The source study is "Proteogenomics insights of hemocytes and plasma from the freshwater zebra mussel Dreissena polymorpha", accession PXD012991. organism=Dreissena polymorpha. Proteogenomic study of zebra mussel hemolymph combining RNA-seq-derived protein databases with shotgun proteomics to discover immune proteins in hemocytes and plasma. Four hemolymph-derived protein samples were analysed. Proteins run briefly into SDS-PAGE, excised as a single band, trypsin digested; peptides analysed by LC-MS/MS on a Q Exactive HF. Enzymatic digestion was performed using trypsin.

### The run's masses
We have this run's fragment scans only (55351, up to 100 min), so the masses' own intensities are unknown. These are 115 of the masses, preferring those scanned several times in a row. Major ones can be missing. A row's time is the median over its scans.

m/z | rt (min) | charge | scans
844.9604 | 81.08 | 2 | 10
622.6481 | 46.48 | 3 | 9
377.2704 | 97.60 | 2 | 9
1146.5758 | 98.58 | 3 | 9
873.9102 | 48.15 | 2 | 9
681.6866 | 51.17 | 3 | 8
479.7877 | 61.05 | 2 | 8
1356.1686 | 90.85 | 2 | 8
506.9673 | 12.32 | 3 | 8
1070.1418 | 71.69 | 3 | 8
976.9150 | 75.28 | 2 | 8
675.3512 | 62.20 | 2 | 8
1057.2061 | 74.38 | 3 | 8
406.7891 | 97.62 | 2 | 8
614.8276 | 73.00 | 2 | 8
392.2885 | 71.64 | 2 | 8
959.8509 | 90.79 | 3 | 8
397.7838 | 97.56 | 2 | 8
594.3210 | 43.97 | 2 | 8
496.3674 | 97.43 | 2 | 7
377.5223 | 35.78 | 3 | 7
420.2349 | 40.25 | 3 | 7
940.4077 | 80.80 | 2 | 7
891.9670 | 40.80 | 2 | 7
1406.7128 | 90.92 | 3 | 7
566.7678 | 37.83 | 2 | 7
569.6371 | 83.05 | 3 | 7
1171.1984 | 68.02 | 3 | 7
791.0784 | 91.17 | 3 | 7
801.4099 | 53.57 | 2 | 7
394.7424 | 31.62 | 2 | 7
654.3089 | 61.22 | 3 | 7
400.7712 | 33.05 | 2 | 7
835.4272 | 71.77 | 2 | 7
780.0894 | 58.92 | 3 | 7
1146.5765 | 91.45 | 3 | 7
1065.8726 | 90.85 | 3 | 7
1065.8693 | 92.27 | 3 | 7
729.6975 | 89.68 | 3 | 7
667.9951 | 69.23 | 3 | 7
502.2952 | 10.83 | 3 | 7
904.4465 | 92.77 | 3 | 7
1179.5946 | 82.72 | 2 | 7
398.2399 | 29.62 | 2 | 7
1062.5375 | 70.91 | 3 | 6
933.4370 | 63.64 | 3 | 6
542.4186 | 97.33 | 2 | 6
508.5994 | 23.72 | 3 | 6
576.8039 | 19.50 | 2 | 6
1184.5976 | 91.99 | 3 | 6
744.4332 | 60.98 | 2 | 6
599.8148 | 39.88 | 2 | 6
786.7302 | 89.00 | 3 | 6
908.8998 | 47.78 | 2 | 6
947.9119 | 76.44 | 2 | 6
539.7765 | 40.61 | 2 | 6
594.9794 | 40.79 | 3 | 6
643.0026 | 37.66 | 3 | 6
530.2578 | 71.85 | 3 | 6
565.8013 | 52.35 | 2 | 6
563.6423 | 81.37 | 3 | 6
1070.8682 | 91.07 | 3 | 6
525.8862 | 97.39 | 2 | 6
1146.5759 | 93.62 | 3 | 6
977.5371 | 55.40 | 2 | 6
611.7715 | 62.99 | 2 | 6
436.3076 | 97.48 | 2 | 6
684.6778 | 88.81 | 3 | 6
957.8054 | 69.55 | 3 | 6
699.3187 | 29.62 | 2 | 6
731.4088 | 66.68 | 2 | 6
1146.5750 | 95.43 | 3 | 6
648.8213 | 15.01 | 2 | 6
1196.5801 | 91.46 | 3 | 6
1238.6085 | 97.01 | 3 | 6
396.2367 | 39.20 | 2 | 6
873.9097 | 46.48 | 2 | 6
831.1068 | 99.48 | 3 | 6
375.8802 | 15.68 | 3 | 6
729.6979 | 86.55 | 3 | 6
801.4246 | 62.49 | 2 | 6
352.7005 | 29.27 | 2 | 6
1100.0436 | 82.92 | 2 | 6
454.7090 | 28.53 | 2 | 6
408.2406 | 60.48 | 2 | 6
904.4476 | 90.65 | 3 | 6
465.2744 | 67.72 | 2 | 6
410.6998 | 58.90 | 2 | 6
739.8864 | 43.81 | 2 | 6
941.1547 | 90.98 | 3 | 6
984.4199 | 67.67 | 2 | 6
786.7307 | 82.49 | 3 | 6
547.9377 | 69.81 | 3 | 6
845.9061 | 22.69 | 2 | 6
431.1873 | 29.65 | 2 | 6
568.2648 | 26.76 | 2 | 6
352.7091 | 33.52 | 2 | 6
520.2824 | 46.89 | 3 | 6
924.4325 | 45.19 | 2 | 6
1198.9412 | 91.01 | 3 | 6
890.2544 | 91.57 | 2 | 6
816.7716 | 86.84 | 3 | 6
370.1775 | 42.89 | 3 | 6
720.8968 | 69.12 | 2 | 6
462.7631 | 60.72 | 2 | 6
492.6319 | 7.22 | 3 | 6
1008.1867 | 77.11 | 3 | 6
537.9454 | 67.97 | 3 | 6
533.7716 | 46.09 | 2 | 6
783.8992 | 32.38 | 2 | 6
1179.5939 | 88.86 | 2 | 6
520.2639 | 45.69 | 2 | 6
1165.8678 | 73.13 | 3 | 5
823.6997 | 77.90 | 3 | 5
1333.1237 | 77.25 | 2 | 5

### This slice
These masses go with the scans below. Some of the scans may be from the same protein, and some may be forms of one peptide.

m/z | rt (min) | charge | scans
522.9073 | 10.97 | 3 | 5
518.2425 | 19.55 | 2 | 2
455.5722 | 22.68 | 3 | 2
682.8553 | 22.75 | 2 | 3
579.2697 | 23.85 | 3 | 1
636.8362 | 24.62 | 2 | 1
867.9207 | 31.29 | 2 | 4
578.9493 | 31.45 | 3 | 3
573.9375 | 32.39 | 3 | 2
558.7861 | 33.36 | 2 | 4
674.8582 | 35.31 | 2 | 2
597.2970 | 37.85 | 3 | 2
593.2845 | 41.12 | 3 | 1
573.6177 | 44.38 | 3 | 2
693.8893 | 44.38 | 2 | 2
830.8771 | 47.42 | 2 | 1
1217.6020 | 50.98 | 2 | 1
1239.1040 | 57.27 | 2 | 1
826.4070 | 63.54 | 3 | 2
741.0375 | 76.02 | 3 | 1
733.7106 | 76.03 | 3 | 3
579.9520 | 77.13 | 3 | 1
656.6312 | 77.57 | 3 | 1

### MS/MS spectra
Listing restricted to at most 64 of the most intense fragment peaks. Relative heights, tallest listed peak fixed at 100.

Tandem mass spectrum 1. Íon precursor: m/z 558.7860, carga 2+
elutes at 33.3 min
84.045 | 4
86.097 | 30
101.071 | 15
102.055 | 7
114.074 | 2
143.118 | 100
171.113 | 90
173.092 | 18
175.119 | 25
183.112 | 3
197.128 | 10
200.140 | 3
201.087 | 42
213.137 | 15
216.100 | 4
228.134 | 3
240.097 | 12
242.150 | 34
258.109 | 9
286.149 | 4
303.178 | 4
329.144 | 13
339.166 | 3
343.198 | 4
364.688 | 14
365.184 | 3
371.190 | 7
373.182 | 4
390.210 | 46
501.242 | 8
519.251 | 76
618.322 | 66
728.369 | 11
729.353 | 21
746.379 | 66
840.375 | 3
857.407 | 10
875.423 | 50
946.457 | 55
Annotation: y1 +R 175.119 | y2 +Q 303.178 | y3 +S 390.210 | y4 +E 519.251 | y5 +V 618.322 | y6 +Q 746.379 | y7 +E 875.423 | y8 +A 946.457 | b2 +GL 171.113 | b3 +A 242.150 | b4 +E 371.190 | y2-17 286.149 | y3-17 373.182 | y4-18 501.242 | y6-18 728.369 | y6-17 729.353 | y6-18^2 364.688 | y6-17^2 365.184 | y7-18 857.407 | a2 143.118 | a4 343.198 | int(AE-28) 173.092 | int(QV-28) 200.140 | int(AE) 201.087 | int(SQ) 216.100 | int(QV) 228.134 | int(EQ-18) 240.097 | int(EQ) 258.109 | int(AEQ) 329.144 | imm(E-18) 84.045 | imm(L/I) 86.097 | imm(Q) 101.071 | imm(E) 102.055
Best hit: GLAEQVESQR (prob. 99%)
From: Myosin motor domain-containing protein (DPMN_026642, A0A9D4RDQ0)

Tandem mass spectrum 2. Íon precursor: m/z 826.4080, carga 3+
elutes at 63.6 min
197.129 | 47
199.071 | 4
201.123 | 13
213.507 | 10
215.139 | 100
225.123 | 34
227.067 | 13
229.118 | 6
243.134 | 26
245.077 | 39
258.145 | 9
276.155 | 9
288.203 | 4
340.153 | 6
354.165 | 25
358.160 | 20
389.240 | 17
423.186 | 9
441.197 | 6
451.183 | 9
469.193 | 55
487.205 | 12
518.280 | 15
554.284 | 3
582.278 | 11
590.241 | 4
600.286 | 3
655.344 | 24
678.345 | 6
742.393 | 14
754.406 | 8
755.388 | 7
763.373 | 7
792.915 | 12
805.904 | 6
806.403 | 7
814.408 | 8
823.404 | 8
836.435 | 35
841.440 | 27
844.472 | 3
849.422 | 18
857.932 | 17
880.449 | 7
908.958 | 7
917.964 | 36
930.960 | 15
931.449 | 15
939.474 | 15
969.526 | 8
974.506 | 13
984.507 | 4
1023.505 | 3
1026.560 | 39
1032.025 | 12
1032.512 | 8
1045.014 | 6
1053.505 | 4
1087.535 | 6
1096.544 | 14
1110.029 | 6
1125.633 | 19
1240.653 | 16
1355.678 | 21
Annotation: y2 +EK 276.155 | y3 +L 389.240 | y4 +E 518.280 | y5 +H 655.344 | y6 +V 754.406 | y7 +S 841.440 | y8 +K 969.526 | y9 +G 1026.560 | y10 +V 1125.633 | y11 +D 1240.653 | y12 +D 1355.678 | y12^2 678.345 | y14^2 +TK[Carbamyl] 814.408 | y15^2 +S 857.932 | y16^2 +Y 939.474 | y18^2 +DL 1053.505 | b2 +EL 243.134 | b4 +ED 487.205 | b5 +L 600.286 | y2-18 258.145 | y13-17^2 755.388 | y14-17^2 805.904 | y15-17^2 849.422 | y16-17^2 930.960 | y18-17^2 1045.014 | b2-18 225.123 | b3-18 354.165 | b4-18 469.193 | b5-18 582.278 | a2 215.139 | int(DL-28) 201.123 | int(ED-18) 227.067 | int(DL) 229.118 | int(ED) 245.077 | int(LED-18) 340.153 | int(LED) 358.160 | y14-17^2 M+1 806.403
Best hit: ELEDLYSTK[Carbamyl]DDVGKSVHELEK (prob. 75%)
From: Myosin motor domain-containing protein (DPMN_026642, A0A9D4RDQ0), if the peptide is right

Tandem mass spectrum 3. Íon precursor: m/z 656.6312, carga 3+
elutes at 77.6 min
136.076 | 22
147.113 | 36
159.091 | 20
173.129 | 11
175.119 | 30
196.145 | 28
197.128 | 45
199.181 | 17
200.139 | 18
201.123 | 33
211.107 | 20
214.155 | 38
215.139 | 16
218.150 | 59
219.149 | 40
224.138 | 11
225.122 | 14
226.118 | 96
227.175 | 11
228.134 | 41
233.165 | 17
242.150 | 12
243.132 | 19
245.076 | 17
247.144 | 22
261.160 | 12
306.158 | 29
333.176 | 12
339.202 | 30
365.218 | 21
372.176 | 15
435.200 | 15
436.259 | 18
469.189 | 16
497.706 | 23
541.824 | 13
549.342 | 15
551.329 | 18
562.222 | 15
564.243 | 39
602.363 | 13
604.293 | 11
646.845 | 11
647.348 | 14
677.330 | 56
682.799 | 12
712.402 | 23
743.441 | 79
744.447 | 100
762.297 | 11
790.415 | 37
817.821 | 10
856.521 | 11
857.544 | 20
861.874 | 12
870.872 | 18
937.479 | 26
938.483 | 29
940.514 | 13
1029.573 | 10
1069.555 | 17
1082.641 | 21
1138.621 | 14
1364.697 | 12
Annotation: y1 +K 147.113 | y2 +A 218.150 | y3 +D 333.176 | y6 +AAE 604.293 | y15^2 870.872 | b2 +VQ 228.134 | y2-17 201.123 | y15-18^2 861.874 | b2-17 211.107 | a2 200.139
Best hit: VQIEELEDELQAAEDAK + a calcium ion in place of two protons (+37.947 Da) (site open) (prob. 40%)
From: Myosin motor domain-containing protein (DPMN_026642, A0A9D4RDQ0), if the peptide is right

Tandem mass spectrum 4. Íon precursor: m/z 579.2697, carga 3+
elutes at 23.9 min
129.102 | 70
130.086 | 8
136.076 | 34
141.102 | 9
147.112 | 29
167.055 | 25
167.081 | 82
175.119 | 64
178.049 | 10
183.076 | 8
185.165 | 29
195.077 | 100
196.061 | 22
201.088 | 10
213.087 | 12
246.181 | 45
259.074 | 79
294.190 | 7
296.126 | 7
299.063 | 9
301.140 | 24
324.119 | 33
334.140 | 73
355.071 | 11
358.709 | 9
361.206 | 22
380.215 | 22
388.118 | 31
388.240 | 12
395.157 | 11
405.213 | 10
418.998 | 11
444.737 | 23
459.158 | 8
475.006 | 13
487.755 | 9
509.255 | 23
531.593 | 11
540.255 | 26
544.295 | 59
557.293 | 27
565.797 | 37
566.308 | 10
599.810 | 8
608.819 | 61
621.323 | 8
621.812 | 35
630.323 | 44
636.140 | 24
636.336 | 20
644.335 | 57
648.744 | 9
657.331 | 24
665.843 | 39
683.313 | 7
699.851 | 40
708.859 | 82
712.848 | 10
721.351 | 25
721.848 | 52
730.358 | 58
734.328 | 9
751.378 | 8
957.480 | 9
Annotation: y1 +R 175.119 | y5^2 380.215 | y6^2 +E 444.737 | y7^2 +E 509.255 | y8^2 +L 565.797 | y9^2 +E 630.323 | y10^2 +A 665.843 | y11^2 +E 730.358 | y8-17^2 557.293 | y9-18^2 621.323 | y9-17^2 621.812 | y10-17^2 657.331 | y11-18^2 721.351 | y11-17^2 721.848 | b2-64 213.087 | b2-18 259.074 | b3-18 388.118 | b4-18 459.158
Best hit: EM[Oxidation]EAELEEERK[Carbamyl]QR (prob. 75%)
From: Myosin motor domain-containing protein (DPMN_026642, A0A9D4RDQ0), if the peptide is right

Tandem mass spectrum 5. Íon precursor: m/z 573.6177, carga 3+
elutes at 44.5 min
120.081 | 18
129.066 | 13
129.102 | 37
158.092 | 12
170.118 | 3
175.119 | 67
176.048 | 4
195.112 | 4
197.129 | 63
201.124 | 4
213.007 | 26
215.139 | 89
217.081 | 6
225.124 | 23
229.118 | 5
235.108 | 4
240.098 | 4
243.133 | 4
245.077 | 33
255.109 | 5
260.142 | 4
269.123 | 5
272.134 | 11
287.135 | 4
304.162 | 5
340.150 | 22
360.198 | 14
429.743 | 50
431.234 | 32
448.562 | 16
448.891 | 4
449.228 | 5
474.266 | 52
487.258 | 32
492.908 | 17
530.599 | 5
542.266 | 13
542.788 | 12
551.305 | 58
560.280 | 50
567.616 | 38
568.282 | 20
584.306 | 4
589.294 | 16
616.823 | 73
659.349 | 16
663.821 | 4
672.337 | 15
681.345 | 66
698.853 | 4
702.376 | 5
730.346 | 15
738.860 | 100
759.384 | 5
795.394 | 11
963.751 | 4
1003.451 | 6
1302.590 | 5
Annotation: y1 +R 175.119 | y2 +E 304.162 | y4 +AV 474.266 | y5 +D 589.294 | y6 +L 702.376 | y7^2 +R 429.743 | y8^2 +D 487.258 | y9^2 +K 551.305 | y10^2 +M 616.823 | y11^2 +E 681.345 | y12^2 +D 738.860 | y12^3 492.908 | y13^2 +L 795.394 | y13^3 530.599 | b2 +EL 243.133 | y1-17 158.092 | y2-17 287.135 | y9-17^2 542.788 | y11-18^2 672.337 | y12-17^2 730.346 | b2-18 225.124 | b3-18 340.150 | a2 215.139 | p-18^3 567.616 | int(LD-28) 201.124 | int(DE-28) 217.081 | int(LD) 229.118 | int(DE) 245.077 | int(MK) 260.142 | int(DR) 272.134
Best hit: ELDEMKDRLDAVER (prob. 99%)
From: Myosin motor domain-containing protein (DPMN_026642, A0A9D4RDQ0)

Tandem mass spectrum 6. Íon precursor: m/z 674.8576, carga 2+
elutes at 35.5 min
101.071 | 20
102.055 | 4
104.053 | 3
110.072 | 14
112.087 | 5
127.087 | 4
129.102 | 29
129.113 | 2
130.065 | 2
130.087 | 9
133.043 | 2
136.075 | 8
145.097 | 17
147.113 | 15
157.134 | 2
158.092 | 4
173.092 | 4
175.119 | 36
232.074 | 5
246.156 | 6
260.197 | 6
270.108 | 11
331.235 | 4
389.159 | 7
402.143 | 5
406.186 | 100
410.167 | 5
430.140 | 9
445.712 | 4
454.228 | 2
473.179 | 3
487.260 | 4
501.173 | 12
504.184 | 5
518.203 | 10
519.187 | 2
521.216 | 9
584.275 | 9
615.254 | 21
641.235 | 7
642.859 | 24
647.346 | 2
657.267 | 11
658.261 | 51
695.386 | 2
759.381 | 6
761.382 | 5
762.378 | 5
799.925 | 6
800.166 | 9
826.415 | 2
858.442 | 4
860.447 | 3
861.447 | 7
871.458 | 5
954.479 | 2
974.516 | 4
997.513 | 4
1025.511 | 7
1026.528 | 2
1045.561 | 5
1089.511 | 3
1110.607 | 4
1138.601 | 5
Annotation: y1 +K 147.113 | y2 +L 260.197 | y3 +A 331.235 | b6 759.381 | b7^2 +M 445.712 | b9 +QA 1089.511 | y1-18 129.102 | y1-17 130.087 | b6-64 695.386 | b8-64 954.479 | b10-64 1138.601 | p-64^2 642.859 | imm(Q) 101.071 | imm(E) 102.055 | imm(M) 104.053 | imm(R-17) 112.087 | imm(R) 129.113
Best hit: LRM[Oxidation]EVNMQALK (prob. 85%) or LRMEVNM[Oxidation]QALK (prob. 5%)
From: Myosin motor domain-containing protein (DPMN_026642, A0A9D4RDQ0)

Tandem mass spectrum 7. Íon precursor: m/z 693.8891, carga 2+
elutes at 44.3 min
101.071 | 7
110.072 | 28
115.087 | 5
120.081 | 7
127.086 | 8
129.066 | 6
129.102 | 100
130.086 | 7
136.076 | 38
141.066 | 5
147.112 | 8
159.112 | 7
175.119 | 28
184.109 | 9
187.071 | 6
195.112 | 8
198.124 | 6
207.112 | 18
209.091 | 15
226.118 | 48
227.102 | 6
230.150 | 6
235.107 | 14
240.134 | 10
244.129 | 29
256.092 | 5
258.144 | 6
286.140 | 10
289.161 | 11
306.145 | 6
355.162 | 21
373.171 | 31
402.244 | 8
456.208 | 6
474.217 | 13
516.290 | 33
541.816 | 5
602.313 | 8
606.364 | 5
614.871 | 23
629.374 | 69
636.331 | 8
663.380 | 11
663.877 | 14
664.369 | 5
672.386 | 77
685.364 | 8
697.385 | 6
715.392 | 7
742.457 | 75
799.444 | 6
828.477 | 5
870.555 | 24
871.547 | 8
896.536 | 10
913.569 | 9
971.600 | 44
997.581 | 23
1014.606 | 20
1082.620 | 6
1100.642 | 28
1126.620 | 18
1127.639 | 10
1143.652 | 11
Annotation: y1 +R 175.119 | y2 +N 289.161 | y3 +L 402.244 | y4 +N 516.290 | y5 +L 629.374 | y6 +I 742.457 | y8 +TK[Carbamyl] 1014.606 | y9 +E 1143.652 | b2 +DK 244.129 | b3 +E 373.171 | b4 +T 474.217 | y7-17 896.536 | y8-17 997.581 | y9-17 1126.620 | b2-18 226.118 | b2-17 227.102 | b3-18 355.162 | b4-18 456.208 | int(KE-28) 230.150 | int(KE-18) 240.134 | int(KE) 258.144
Best hit: DKETK[Carbamyl]ILNLNR (prob. 85%)
From: Myosin motor domain-containing protein (DPMN_026642, A0A9D4RDQ0)

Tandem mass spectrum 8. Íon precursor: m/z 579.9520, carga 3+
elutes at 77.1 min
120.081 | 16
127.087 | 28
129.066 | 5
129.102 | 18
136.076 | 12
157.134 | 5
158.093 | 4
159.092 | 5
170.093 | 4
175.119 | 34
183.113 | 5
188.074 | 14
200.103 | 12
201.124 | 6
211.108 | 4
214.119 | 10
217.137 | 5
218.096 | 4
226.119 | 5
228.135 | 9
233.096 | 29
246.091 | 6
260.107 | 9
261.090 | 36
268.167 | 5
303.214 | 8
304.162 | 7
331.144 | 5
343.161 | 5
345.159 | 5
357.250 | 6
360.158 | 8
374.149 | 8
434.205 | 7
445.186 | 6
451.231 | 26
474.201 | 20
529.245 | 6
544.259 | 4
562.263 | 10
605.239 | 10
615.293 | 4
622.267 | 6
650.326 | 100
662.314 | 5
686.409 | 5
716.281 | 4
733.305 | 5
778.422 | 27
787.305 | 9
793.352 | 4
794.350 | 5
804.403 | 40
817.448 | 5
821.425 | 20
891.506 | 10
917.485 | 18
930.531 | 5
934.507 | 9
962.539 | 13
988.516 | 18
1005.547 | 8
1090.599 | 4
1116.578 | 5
Annotation: y1 +R 175.119 | y2 +E 304.162 | y3 +F 451.231 | y3^2 226.119 | y5 +AQ 650.326 | y6 +K[Carbamyl] 821.425 | y7 +L 934.507 | y8 +A 1005.547 | b2 +ME 261.090 | b3 +V 360.158 | b4 +N 474.201 | b5 +M 605.239 | b6 +Q 733.305 | y1-17 158.093 | y3-17 434.205 | y4-17 562.263 | y6-17 804.403 | y7-17 917.485 | y8-17 988.516 | y9-17 1116.578 | b6-17 716.281 | b7-17 787.305 | a2 233.096 | int(QA) 200.103 | int(VN) 214.119 | int(NM-28) 218.096 | int(NM) 246.091 | int(MQ) 260.107 | int(MQA) 331.144 | int(EVN) 343.161 | int(VNM) 345.159 | int(NMQ) 374.149 | int(NMQA) 445.186 | imm(F) 120.081
Best hit: MEVNMQALK[Carbamyl]AQFER (prob. 90%)
From: Myosin motor domain-containing protein (DPMN_026642, A0A9D4RDQ0)

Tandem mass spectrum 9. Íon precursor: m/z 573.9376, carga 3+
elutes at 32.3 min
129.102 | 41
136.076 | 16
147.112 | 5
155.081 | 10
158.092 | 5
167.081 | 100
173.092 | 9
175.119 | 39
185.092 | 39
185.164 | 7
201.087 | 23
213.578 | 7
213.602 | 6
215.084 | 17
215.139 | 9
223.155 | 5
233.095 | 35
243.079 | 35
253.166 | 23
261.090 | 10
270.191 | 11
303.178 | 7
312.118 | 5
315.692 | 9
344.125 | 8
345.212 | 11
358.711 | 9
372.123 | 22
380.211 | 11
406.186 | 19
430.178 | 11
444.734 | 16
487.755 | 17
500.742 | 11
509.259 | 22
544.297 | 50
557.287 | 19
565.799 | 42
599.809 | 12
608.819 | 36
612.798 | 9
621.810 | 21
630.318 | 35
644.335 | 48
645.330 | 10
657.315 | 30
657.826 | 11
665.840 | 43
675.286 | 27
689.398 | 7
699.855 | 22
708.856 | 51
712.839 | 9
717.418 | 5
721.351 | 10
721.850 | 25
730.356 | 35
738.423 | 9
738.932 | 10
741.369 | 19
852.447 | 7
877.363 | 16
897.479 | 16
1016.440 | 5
Annotation: y1 +R 175.119 | y2 +Q 303.178 | y4^2 +RK[Carbamyl] 315.692 | y5^2 +E 380.211 | y6^2 +E 444.734 | y7^2 +E 509.259 | y8^2 +L 565.799 | y9^2 +E 630.318 | y10^2 +A 665.840 | y11^2 +E 730.356 | b2 +EM 261.090 | y1-17 158.092 | y7-17^2 500.742 | y8-17^2 557.287 | y9-17^2 621.810 | y10-17^2 657.315 | y11-18^2 721.351 | y11-17^2 721.850 | b2-18 243.079 | b3-18 372.123 | a2 233.095
Best hit: EMEAELEEERK[Carbamyl]QR (prob. 85%)
From: Myosin motor domain-containing protein (DPMN_026642, A0A9D4RDQ0)

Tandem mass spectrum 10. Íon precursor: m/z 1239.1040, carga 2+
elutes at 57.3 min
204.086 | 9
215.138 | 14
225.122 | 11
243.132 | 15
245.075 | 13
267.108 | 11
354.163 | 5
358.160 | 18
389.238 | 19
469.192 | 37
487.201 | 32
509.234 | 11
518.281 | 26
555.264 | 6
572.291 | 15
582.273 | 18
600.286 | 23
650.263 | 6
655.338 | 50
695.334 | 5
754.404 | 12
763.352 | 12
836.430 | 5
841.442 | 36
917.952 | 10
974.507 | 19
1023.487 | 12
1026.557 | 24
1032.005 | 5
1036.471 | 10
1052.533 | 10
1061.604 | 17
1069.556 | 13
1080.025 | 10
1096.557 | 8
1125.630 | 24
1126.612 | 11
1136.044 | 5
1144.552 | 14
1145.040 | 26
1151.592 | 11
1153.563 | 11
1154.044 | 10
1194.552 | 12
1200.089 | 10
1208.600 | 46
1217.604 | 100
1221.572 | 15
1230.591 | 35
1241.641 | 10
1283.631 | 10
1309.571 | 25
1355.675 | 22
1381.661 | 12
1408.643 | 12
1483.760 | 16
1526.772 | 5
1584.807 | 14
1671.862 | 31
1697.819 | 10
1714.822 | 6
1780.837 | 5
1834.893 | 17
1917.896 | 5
Annotation: no assignments
Best hit: no peptide assigned

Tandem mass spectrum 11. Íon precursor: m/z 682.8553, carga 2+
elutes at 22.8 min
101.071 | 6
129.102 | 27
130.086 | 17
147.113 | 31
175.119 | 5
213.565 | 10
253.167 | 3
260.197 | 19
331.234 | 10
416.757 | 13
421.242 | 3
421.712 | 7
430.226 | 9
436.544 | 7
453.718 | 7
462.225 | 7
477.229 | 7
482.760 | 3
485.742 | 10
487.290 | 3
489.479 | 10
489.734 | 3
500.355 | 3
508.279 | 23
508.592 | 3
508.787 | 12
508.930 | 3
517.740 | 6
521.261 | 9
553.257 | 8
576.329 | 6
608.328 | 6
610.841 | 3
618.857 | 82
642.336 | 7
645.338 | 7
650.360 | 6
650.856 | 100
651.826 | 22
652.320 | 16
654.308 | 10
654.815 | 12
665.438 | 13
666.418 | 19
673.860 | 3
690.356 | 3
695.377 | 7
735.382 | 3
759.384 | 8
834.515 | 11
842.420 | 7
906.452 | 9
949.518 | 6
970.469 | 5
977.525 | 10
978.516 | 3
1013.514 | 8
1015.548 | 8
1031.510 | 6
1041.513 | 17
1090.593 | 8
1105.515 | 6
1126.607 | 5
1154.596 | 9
Against scan 6, the neutral mass is about 16.00 Da heavier. The peaks in common include scan 6's b6, y1, y2 and y3. Moved by the same mass, divided by the ion's charge: that scan's b7^2 to 453.718, b9 to 1105.515.
Annotation: y1 +K 147.113 | y2 +L 260.197 | y3 +A 331.234 | b5 645.338 | b6 +N 759.384 | b7^2 +M[Oxidation] 453.718 | b8^2 +Q 517.740 | b9 +A 1105.515 | b9^2 553.257 | y1-18 129.102 | y1-17 130.086 | b2-17 253.167 | b7-64 842.420 | b9-64 1041.513 | b10-64 1154.596 | p-64^2 650.856 | imm(Q) 101.071
Best hit: LRM[Oxidation]EVNM[Oxidation]QALK (prob. 99%)
From: Myosin motor domain-containing protein (DPMN_026642, A0A9D4RDQ0)

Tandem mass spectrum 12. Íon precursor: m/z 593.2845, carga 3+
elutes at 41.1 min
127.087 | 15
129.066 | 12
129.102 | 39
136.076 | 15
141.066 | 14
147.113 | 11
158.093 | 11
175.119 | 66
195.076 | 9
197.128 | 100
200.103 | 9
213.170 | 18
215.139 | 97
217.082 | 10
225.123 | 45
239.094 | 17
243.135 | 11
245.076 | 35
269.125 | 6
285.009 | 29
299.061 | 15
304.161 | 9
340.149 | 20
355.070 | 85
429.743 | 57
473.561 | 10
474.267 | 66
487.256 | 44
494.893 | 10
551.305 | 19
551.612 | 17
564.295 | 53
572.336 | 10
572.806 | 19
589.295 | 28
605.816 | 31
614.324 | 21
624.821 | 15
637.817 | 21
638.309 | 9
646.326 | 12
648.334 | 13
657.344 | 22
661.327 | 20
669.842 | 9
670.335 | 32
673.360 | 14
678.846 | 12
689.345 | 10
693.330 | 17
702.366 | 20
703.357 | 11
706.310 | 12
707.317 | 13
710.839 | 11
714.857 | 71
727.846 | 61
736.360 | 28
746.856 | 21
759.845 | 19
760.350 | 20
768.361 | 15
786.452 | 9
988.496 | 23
Against scan 5, this peptide measures about 59.00 Da heavier. The peaks in common include that scan's b2, y1, y2, y4, y5, y7^2 and y8^2. Shifted by that mass, divided by the ion's charge: scan 5's y10^2 to 646.326, y11^2 to 710.839, y12^2 to 768.361.
Annotation: y1 +R 175.119 | y2 +E 304.161 | y4 +AV 474.267 | y5 +D 589.295 | y7^2 +RL 429.743 | y8^2 +D 487.256 | y9^2 +K[Carbamyl] 572.806 | y10^2 +M[Oxidation] 646.326 | y11^2 +E 710.839 | y12^2 +D 768.361 | b2 +EL 243.135 | y1-17 158.093 | y9-17^2 564.295 | y10-64^2 614.324 | y10-17^2 637.817 | y11-64^2 678.846 | y12-64^2 736.360 | y12-17^2 759.845 | b2-18 225.123 | b3-18 340.149 | a2 215.139 | y12-17^2 M+1 760.350
Best hit: ELDEM[Oxidation]K[Carbamyl]DRLDAVER (prob. 90%)
From: Myosin motor domain-containing protein (DPMN_026642, A0A9D4RDQ0)

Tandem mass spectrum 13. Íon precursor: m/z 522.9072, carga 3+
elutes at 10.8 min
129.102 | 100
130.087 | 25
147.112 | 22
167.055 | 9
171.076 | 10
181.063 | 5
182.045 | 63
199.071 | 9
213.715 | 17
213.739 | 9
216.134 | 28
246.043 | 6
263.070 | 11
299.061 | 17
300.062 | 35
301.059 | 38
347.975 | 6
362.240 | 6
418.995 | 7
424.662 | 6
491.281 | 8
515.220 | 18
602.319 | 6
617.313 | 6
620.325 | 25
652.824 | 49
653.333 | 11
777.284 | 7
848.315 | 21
Annotation: y1 +K 147.112 | y3 +SK 362.240 | y4 +E 491.281 | y5 +E 620.325 | y11^2 617.313 | y12^2 +A 652.824 | b2 +DM[Oxidation] 263.070 | b7 777.284 | b8 +A 848.315 | b8^2 424.662 | y1-18 129.102 | y1-17 130.087 | y5-18 602.319 | b2-64 199.071
Best hit: DM[Oxidation]AGRDDAVEESKK (prob. 99%)
From: Myosin motor domain-containing protein (DPMN_026642, A0A9D4RDQ0)

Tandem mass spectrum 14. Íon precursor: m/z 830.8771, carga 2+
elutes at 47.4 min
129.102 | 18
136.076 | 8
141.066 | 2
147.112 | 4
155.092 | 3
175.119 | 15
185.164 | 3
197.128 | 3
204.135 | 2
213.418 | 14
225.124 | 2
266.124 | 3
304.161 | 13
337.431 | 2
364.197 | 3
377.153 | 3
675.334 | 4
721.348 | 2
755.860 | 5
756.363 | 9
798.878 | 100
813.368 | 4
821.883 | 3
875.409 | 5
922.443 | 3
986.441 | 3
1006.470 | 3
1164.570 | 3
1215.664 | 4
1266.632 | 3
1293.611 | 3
Annotation: y1 +R 175.119 | y2 +E 304.161 | y5 +LEE 675.334 | y7 +AE 875.409 | b2 +[Gln->pyro-Glu]-QL 225.124 | b8 986.441 | b3-17 364.197 | a2 197.128 | p-64^2 798.878 | p-18^2 821.883
Best hit: [Gln->pyro-Glu]-QLREM[Oxidation]EAELEEER (prob. 90%)
From: Myosin motor domain-containing protein (DPMN_026642, A0A9D4RDQ0)

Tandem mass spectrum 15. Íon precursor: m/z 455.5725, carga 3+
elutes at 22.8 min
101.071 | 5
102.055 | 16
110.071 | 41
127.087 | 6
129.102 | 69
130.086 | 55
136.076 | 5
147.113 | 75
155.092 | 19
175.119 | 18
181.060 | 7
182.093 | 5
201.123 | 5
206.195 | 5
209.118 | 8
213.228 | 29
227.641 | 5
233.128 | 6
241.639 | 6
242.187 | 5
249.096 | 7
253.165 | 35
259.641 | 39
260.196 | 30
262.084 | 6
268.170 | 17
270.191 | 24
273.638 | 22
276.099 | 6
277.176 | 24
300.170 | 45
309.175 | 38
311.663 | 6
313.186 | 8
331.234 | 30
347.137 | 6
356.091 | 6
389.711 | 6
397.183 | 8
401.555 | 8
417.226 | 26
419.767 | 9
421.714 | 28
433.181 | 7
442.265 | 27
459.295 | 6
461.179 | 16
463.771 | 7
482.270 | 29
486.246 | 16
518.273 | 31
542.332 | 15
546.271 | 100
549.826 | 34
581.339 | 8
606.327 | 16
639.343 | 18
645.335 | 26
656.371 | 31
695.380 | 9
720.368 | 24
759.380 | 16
Same neutral mass as scan 11, in a different charge state and at about the same time. Shared peaks include that scan's b5, b6, y1, y2 and y3.
Annotation: y1 +K 147.113 | y2 +L 260.196 | y3 +A 331.234 | y4 +Q 459.295 | y5 +M[Oxidation] 606.327 | y6 +N 720.368 | b2 +LR 270.191 | b3 +M[Oxidation] 417.226 | b3^2 209.118 | b4 +E 546.271 | b4^2 273.638 | b5 +V 645.335 | b6 +N 759.380 | y1-18 129.102 | y1-17 130.086 | y2-18 242.187 | y4-17 442.265 | y5-64 542.332 | y6-64 656.371 | b2-17 253.165 | b2-17^2 127.087 | b4-64 482.270 | b5-64 581.339 | b6-64 695.380 | a4 518.273 | int(NM[Oxidation]) 262.084 | int(M[Oxidation]Q) 276.099 | int(QAL) 313.186 | int(M[Oxidation]QA) 347.137 | int(NM[Oxidation]QA) 461.179 | imm(Q) 101.071 | imm(E) 102.055
Best hit: LRM[Oxidation]EVNM[Oxidation]QALK (prob. 99%)
From: Myosin motor domain-containing protein (DPMN_026642, A0A9D4RDQ0)

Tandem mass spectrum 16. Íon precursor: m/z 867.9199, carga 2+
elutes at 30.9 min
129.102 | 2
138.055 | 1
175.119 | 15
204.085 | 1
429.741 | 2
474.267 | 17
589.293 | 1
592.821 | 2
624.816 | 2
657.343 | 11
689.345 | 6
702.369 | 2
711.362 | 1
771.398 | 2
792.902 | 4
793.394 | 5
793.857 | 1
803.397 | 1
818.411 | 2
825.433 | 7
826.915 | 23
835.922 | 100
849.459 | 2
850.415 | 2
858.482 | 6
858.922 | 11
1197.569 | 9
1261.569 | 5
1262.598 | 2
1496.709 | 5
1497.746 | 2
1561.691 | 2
Compared with scan 5, this peptide measures about 15.99 Da heavier. The peaks in common include scan 5's y1, y4, y5, y6 and y7^2. Shifted by that mass, divided by the ion's charge: that scan's y10^2 to 624.816, y11^2 to 689.345, y13^2 to 803.397.
Annotation: y1 +R 175.119 | y4 +AVE 474.267 | y5 +D 589.293 | y6 +L 702.369 | y7 +R 858.482 | y7^2 429.741 | y10^2 +M[Oxidation]KD 624.816 | y11^2 +E 689.345 | y13^2 +LD 803.397 | b10 1261.569 | y10-64^2 592.821 | y11-64^2 657.343 | y13-64^2 771.398 | b10-64 1197.569 | p-64^2 835.922 | p-18^2 858.922
Best hit: ELDEM[Oxidation]KDRLDAVER (prob. 99%)
From: Myosin motor domain-containing protein (DPMN_026642, A0A9D4RDQ0)

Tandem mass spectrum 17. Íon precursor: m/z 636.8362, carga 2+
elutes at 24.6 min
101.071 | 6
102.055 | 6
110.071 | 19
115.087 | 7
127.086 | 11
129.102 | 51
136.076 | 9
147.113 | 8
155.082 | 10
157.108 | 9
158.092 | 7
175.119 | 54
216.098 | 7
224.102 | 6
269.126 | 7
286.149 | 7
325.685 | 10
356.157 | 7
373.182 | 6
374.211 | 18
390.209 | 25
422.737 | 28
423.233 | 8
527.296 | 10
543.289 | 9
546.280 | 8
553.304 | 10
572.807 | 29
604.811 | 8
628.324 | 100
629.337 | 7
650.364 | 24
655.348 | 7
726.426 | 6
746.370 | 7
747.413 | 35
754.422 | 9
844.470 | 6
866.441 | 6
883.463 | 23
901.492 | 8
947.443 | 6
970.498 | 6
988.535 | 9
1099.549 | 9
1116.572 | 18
Against scan 1, this peptide measures about 156.10 Da heavier. Shared peaks include that scan's y1, y3 and y6. Shifted by that mass: scan 1's b4 to 527.296 (b5 here).
Annotation: y1 +R 175.119 | y3 +SQ 390.209 | y6 +QVE 746.370 | y10 1116.572 | b5 527.296 | b6 +Q 655.348 | b7 +V 754.422 | b8 +E 883.463 | b9 +S 970.498 | y1-18 157.108 | y1-17 158.092 | y2-17 286.149 | y3-17 373.182 | y10-17 1099.549 | b8-17 866.441 | a7 726.426 | p-17^2 628.324 | int(SQ) 216.098 | imm(Q) 101.071 | imm(E) 102.055
Best hit: RGLAEQVESQR (prob. 99%)
From: Myosin motor domain-containing protein (DPMN_026642, A0A9D4RDQ0)
Probable co-eluting peptide: STPSGPPPPPPSR/2 at m/z 637.33, with y6 650.364 | y7 747.413 | y8 844.470 | y9 901.492

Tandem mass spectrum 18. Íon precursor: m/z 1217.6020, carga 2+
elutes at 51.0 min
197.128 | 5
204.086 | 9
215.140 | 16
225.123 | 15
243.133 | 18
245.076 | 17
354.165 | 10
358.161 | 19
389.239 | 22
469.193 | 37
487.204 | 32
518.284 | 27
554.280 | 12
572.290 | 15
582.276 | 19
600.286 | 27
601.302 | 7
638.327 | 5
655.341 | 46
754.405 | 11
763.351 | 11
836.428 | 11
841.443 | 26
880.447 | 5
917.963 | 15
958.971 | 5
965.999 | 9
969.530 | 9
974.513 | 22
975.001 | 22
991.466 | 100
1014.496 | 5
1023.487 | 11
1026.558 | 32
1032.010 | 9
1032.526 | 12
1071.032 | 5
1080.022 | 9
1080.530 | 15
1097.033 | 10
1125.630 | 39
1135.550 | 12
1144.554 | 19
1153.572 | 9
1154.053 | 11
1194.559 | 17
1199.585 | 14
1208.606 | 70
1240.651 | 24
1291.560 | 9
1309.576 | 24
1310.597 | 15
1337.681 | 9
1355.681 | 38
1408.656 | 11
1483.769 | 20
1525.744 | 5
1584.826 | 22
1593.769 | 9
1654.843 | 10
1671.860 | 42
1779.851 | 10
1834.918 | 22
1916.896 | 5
Annotation: y3 +LEK 389.239 | y4 +E 518.284 | y5 +H 655.341 | y6 +V 754.405 | y7 +S 841.443 | y8 +K 969.530 | y9 +G 1026.558 | y10 +V 1125.630 | y11 +D 1240.651 | y12 +D 1355.681 | y13 +K 1483.769 | y14 +T 1584.826 | y15 +S 1671.860 | y15^2 836.428 | y16 +Y 1834.918 | y16^2 917.963 | y17^2 +L 974.513 | y18^2 +D 1032.010 | b2 +EL 243.133 | b4 +ED 487.204 | b5 +L 600.286 | b6 +Y 763.351 | b10 1194.559 | b11 +D 1309.576 | b12 +V 1408.656 | b14 +GK 1593.769 | b16 +SV 1779.851 | b17 +H 1916.896 | b17^2 958.971 | b18^2 +E 1023.487 | b19^2 +L 1080.022 | b20^2 +E 1144.554 | y12-18 1337.681 | y15-17 1654.843 | y17-17^2 965.999 | b2-18 225.123 | b3-18 354.165 | b4-18 469.193 | b5-18 582.276 | b11-18 1291.560 | b18-18^2 1014.496 | b19-18^2 1071.032 | b20-18^2 1135.550 | a2 215.140 | a5 572.290 | p-18^2 1208.606 | int(ED) 245.076 | int(LED) 358.161 | b19^2 M+1 1080.530
Best hit: ELEDLYSTKDDVGKSVHELEK (prob. 99%)
From: Myosin motor domain-containing protein (DPMN_026642, A0A9D4RDQ0)

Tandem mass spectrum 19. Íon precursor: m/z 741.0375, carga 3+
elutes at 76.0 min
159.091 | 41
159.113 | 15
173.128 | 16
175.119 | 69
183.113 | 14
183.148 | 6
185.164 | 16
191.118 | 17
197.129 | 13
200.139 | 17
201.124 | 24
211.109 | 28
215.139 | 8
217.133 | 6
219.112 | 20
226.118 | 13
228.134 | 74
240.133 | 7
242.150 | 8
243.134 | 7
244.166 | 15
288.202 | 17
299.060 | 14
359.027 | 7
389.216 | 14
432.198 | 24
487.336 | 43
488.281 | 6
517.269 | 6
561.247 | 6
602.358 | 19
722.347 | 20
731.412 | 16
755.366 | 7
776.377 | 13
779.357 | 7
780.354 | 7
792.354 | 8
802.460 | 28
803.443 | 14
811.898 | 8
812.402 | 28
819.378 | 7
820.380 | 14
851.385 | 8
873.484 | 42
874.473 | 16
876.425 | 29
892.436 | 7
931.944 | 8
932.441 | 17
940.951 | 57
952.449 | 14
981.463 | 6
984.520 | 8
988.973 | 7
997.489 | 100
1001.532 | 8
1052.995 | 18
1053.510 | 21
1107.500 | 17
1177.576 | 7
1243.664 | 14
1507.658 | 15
Annotation: y1 +R 175.119 | y2 +L 288.202 | y4 +AK 487.336 | y4^2 244.166 | y5 +D 602.358 | y6 +E 731.412 | y8 +AA 873.484 | y9 +Q 1001.532 | y11 +EL 1243.664 | y13^2 +E[Cation:Na]D 755.366 | y14^2 +L 811.898 | y15^2 +E 876.425 | y16^2 +E 940.951 | y17^2 +I 997.489 | b2 +VQ 228.134 | b9 1107.500 | y9-17 984.520 | y16-18^2 931.944 | y16-17^2 932.441 | y17-17^2 988.973 | y18-17^2 1052.995 | b2-17 211.109 | a2 200.139 | int(IE-28) 215.139 | int(QI) 242.150 | int(IE) 243.134
Best hit: VQIEELEDELQAAEDAKLR and a sodium ion in place of a proton (+21.982 Da), position not fixed by the fragments (prob. 90%)
From: Myosin motor domain-containing protein (DPMN_026642, A0A9D4RDQ0)

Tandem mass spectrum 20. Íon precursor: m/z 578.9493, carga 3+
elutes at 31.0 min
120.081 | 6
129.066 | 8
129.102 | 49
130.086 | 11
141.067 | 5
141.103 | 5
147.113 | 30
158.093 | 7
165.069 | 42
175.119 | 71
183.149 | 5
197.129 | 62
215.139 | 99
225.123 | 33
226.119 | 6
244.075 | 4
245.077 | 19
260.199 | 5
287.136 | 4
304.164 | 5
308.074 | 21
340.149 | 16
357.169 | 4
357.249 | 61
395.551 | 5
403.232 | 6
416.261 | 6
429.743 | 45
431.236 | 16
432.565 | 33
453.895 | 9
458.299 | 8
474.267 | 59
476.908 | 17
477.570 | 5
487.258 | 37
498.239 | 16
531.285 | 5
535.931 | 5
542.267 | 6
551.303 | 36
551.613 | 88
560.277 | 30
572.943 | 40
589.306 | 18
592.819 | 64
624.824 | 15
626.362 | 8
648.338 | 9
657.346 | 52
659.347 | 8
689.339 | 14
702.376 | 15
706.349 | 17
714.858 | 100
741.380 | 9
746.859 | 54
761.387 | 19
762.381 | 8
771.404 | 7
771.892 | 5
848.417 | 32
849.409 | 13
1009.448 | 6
The same neutral mass as scan 16, in a different charge state and at about the same time. Recurring here: scan 16's y1, y4, y6, y7^2, y10^2 and y11^2.
Annotation: y1 +R 175.119 | y2 +E 304.164 | y3 +V 403.232 | y4 +A 474.267 | y6 +LD 702.376 | y7^2 +R 429.743 | y8^2 +D 487.258 | y9^2 +K 551.303 | y10^2 +M[Oxidation] 624.824 | y11^2 +E 689.339 | y12^2 +D 746.859 | y12^3 498.239 | y13^3 +L 535.931 | y1-17 158.093 | y2-17 287.136 | y10-64^2 592.819 | y11-64^2 657.346 | y12-64^2 714.858 | b2-18 225.123 | b3-18 340.149 | a2 215.139 | p-18^3 572.943
Best hit: ELDEM[Oxidation]KDRLDAVER (prob. 99%)
From: Myosin motor domain-containing protein (DPMN_026642, A0A9D4RDQ0)

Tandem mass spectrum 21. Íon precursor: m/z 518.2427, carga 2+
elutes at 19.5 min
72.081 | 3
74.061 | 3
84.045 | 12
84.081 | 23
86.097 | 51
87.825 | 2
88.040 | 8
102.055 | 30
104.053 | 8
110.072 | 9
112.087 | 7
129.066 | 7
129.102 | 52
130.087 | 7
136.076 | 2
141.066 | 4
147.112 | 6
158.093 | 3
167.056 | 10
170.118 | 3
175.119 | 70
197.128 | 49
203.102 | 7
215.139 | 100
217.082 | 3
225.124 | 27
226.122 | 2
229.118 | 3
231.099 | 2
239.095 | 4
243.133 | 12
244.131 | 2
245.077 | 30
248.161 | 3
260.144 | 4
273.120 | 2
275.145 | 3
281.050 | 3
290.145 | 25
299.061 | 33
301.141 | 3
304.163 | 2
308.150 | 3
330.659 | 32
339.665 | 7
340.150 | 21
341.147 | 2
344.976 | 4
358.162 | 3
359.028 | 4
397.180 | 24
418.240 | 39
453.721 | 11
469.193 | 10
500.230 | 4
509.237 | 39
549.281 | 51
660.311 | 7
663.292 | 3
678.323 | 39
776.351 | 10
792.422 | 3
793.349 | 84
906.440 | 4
Against scan 5, this peptide measures about 683.36 Da lighter. Shared peaks include that scan's b2 and y1. Shifted by that mass, divided by the ion's charge: that scan's y10^2 to 275.145 (y4^2 here), y11^2 to 339.665 (y5^2 here), y12^2 to 397.180 (y6^2 here), y13^2 to 453.721 (y7^2 here).
Annotation: y1 +R 175.119 | y2 +D 290.145 | y3 +K 418.240 | y4 +M 549.281 | y4^2 275.145 | y5 +E 678.323 | y5^2 339.665 | y6 +D 793.349 | y6^2 397.180 | y7 +L 906.440 | y7^2 453.721 | b2 +EL 243.133 | b3 +D 358.162 | y1-17 158.093 | y2-17 273.120 | y5-18 660.311 | y5-18^2 330.659 | b2-18 225.124 | b3-18 340.150 | b4-18 469.193 | a1 102.055 | a2 215.139 | p-18^2 509.237 | int(DE-28) 217.082 | int(LD) 229.118 | int(KD) 244.131 | int(DE) 245.077 | int(MK) 260.144 | imm(E-18) 84.045 | imm(K-17) 84.081 | imm(L/I) 86.097 | imm(D) 88.040 | imm(M) 104.053 | imm(R-17) 112.087
Best hit: ELDEMKDR (prob. 99%)
From: Myosin motor domain-containing protein (DPMN_026642, A0A9D4RDQ0)

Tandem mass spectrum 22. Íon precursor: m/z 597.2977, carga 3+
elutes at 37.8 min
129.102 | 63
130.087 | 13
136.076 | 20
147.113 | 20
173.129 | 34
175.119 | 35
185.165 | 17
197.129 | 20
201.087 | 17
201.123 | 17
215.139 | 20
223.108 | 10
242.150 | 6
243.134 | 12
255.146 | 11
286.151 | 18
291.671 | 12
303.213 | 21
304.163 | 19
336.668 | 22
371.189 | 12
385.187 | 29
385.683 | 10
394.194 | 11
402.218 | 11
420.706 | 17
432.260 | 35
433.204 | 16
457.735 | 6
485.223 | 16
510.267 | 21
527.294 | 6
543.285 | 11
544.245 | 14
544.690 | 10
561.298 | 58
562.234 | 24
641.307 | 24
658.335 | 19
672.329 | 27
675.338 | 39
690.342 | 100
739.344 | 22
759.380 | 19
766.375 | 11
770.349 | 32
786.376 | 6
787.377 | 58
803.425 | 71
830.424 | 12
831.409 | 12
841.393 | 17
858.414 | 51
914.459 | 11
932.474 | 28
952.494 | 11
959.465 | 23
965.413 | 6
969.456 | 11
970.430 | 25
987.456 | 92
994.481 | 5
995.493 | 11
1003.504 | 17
Annotation: y1 +K 147.113 | y2 +R 303.213 | y3 +E 432.260 | y4 +E 561.298 | y5 +E 690.342 | y6 +L 803.425 | y6^2 402.218 | y7 +E 932.474 | y8 +A 1003.504 | y13^2 831.409 | b2 +QL 242.150 | b4 +RE 527.294 | b5 +M 658.335 | b6 +E 787.377 | b6^2 394.194 | b7 +A 858.414 | b8 +E 987.456 | y1-18 129.102 | y1-17 130.087 | y4-18 543.285 | y5-18 672.329 | y5-18^2 336.668 | y7-18 914.459 | y7-18^2 457.735 | b4-17 510.267 | b4-18^2 255.146 | b5-17 641.307 | b6-17 770.349 | b6-18^2 385.187 | b6-17^2 385.683 | b7-17 841.393 | b7-18^2 420.706 | b8-17 970.430 | b8-18^2 485.223 | a6 759.380 | a7 830.424 | a8 959.465 | int(EA) 201.087 | int(EL-28) 215.139 | int(EL) 243.134 | int(RE) 286.151
Best hit: QLREMEAELEEERK (prob. 99%)
From: Myosin motor domain-containing protein (DPMN_026642, A0A9D4RDQ0)

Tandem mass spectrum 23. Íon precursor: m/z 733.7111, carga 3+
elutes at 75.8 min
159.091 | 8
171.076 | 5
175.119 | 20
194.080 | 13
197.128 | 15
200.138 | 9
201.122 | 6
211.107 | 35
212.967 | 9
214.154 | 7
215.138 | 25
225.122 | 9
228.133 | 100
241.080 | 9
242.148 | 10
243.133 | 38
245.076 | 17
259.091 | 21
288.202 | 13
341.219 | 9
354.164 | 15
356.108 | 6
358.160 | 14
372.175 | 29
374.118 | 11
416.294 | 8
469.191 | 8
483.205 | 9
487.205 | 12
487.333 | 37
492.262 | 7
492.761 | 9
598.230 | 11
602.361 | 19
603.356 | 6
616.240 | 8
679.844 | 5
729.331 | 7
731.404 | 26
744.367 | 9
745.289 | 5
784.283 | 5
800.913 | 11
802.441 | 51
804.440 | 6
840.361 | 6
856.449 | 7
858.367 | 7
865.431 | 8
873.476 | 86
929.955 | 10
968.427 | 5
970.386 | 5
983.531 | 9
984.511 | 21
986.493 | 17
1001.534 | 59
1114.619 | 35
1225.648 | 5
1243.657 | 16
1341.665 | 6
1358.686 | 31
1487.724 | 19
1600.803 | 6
Relative to scan 19, this peptide measures about 21.98 Da lighter. The peaks in common include scan 19's y1, y2, y4, y5, y6, y8, y9 and y11. Moved by the same mass, divided by the ion's charge: scan 19's y13^2 to 744.367, y14^2 to 800.913, y15^2 to 865.431, y16^2 to 929.955, y17^2 to 986.493.
Annotation: y1 +R 175.119 | y2 +L 288.202 | y3 +K 416.294 | y4 +A 487.333 | y5 +D 602.361 | y6 +E 731.404 | y7 +A 802.441 | y8 +A 873.476 | y9 +Q 1001.534 | y10 +L 1114.619 | y11 +E 1243.657 | y12 +D 1358.686 | y12^2 679.844 | y13 +E 1487.724 | y13^2 744.367 | y14 +L 1600.803 | y14^2 800.913 | y15^2 +E 865.431 | y16^2 +E 929.955 | y17^2 +I 986.493 | b2 +VQ 228.133 | b3 +I 341.219 | y8-17 856.449 | y9-18 983.531 | y9-17 984.511 | y9-18^2 492.262 | y9-17^2 492.761 | y11-18 1225.648 | y12-17 1341.665 | b2-17 211.107 | a2 200.138 | int(QI-28) 214.154 | int(IE-28) 215.138 | int(IE-18) 225.122 | int(EE-18) 241.080 | int(QI) 242.148 | int(IE) 243.133 | int(ED) 245.076 | int(EE) 259.091 | int(IEE-18) 354.164 | int(EDE-18) 356.108 | int(LED) 358.160 | int(IEE) 372.175 | int(EDE) 374.118 | int(ELED) 487.205
Best hit: VQIEELEDELQAAEDAKLR (prob. 99%)
From: Myosin motor domain-containing protein (DPMN_026642, A0A9D4RDQ0)

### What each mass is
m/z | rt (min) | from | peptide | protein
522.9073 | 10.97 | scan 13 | DM[Oxidation]AGRDDAVEESKK | Myosin motor domain-containing protein (A0A9D4RDQ0)
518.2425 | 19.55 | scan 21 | ELDEMKDR | Myosin motor domain-containing protein (A0A9D4RDQ0)
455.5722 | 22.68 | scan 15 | LRM[Oxidation]EVNM[Oxidation]QALK | Myosin motor domain-containing protein (A0A9D4RDQ0)
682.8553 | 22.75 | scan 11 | LRM[Oxidation]EVNM[Oxidation]QALK | Myosin motor domain-containing protein (A0A9D4RDQ0)
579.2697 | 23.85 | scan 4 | EM[Oxidation]EAELEEERK[Carbamyl]QR (uncertain) | Myosin motor domain-containing protein (A0A9D4RDQ0), if the peptide is right
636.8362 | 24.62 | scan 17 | RGLAEQVESQR | Myosin motor domain-containing protein (A0A9D4RDQ0)
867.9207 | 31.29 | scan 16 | ELDEM[Oxidation]KDRLDAVER | Myosin motor domain-containing protein (A0A9D4RDQ0)
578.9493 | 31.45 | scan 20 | ELDEM[Oxidation]KDRLDAVER | Myosin motor domain-containing protein (A0A9D4RDQ0)
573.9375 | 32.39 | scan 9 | EMEAELEEERK[Carbamyl]QR | Myosin motor domain-containing protein (A0A9D4RDQ0)
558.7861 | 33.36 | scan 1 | GLAEQVESQR | Myosin motor domain-containing protein (A0A9D4RDQ0)
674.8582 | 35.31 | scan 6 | LRM[Oxidation]EVNMQALK (site uncertain) | Myosin motor domain-containing protein (A0A9D4RDQ0)
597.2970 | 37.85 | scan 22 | QLREMEAELEEERK | Myosin motor domain-containing protein (A0A9D4RDQ0)
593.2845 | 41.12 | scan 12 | ELDEM[Oxidation]K[Carbamyl]DRLDAVER | Myosin motor domain-containing protein (A0A9D4RDQ0)
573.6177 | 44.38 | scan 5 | ELDEMKDRLDAVER | Myosin motor domain-containing protein (A0A9D4RDQ0)
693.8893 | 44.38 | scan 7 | DKETK[Carbamyl]ILNLNR | Myosin motor domain-containing protein (A0A9D4RDQ0)
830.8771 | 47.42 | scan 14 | [Gln->pyro-Glu]-QLREM[Oxidation]EAELEEER | Myosin motor domain-containing protein (A0A9D4RDQ0)
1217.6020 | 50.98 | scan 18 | ELEDLYSTKDDVGKSVHELEK | Myosin motor domain-containing protein (A0A9D4RDQ0)
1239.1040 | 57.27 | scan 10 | unassigned | -
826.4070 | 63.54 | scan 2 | ELEDLYSTK[Carbamyl]DDVGKSVHELEK (uncertain) | Myosin motor domain-containing protein (A0A9D4RDQ0), if the peptide is right
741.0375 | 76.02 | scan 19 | VQIEELEDELQAAEDAKLR + a sodium ion in place of a proton (+21.982 Da) (site open) | Myosin motor domain-containing protein (A0A9D4RDQ0)
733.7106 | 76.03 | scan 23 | VQIEELEDELQAAEDAKLR | Myosin motor domain-containing protein (A0A9D4RDQ0)
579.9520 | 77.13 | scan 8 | MEVNMQALK[Carbamyl]AQFER | Myosin motor domain-containing protein (A0A9D4RDQ0)
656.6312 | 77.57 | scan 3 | VQIEELEDELQAAEDAK with a calcium ion in place of two protons (+37.947 Da) (unlocalised) (only a guess) | Myosin motor domain-containing protein (A0A9D4RDQ0), if the peptide is right

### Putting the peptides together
- Scans 1, 5, 6, 7, 8, 9, 11, 12, 13, 14, 15, 16, 17, 18, 19, 20, 21, 22 and 23: 13 peptides of Myosin motor domain-containing protein (DPMN_026642, A0A9D4RDQ0). These scans cover residues 1373-1397, 1405-1425, 1428-1485 and 1490-1505 of its 1856 residues. Scans 2, 3 and 4 may belong here too.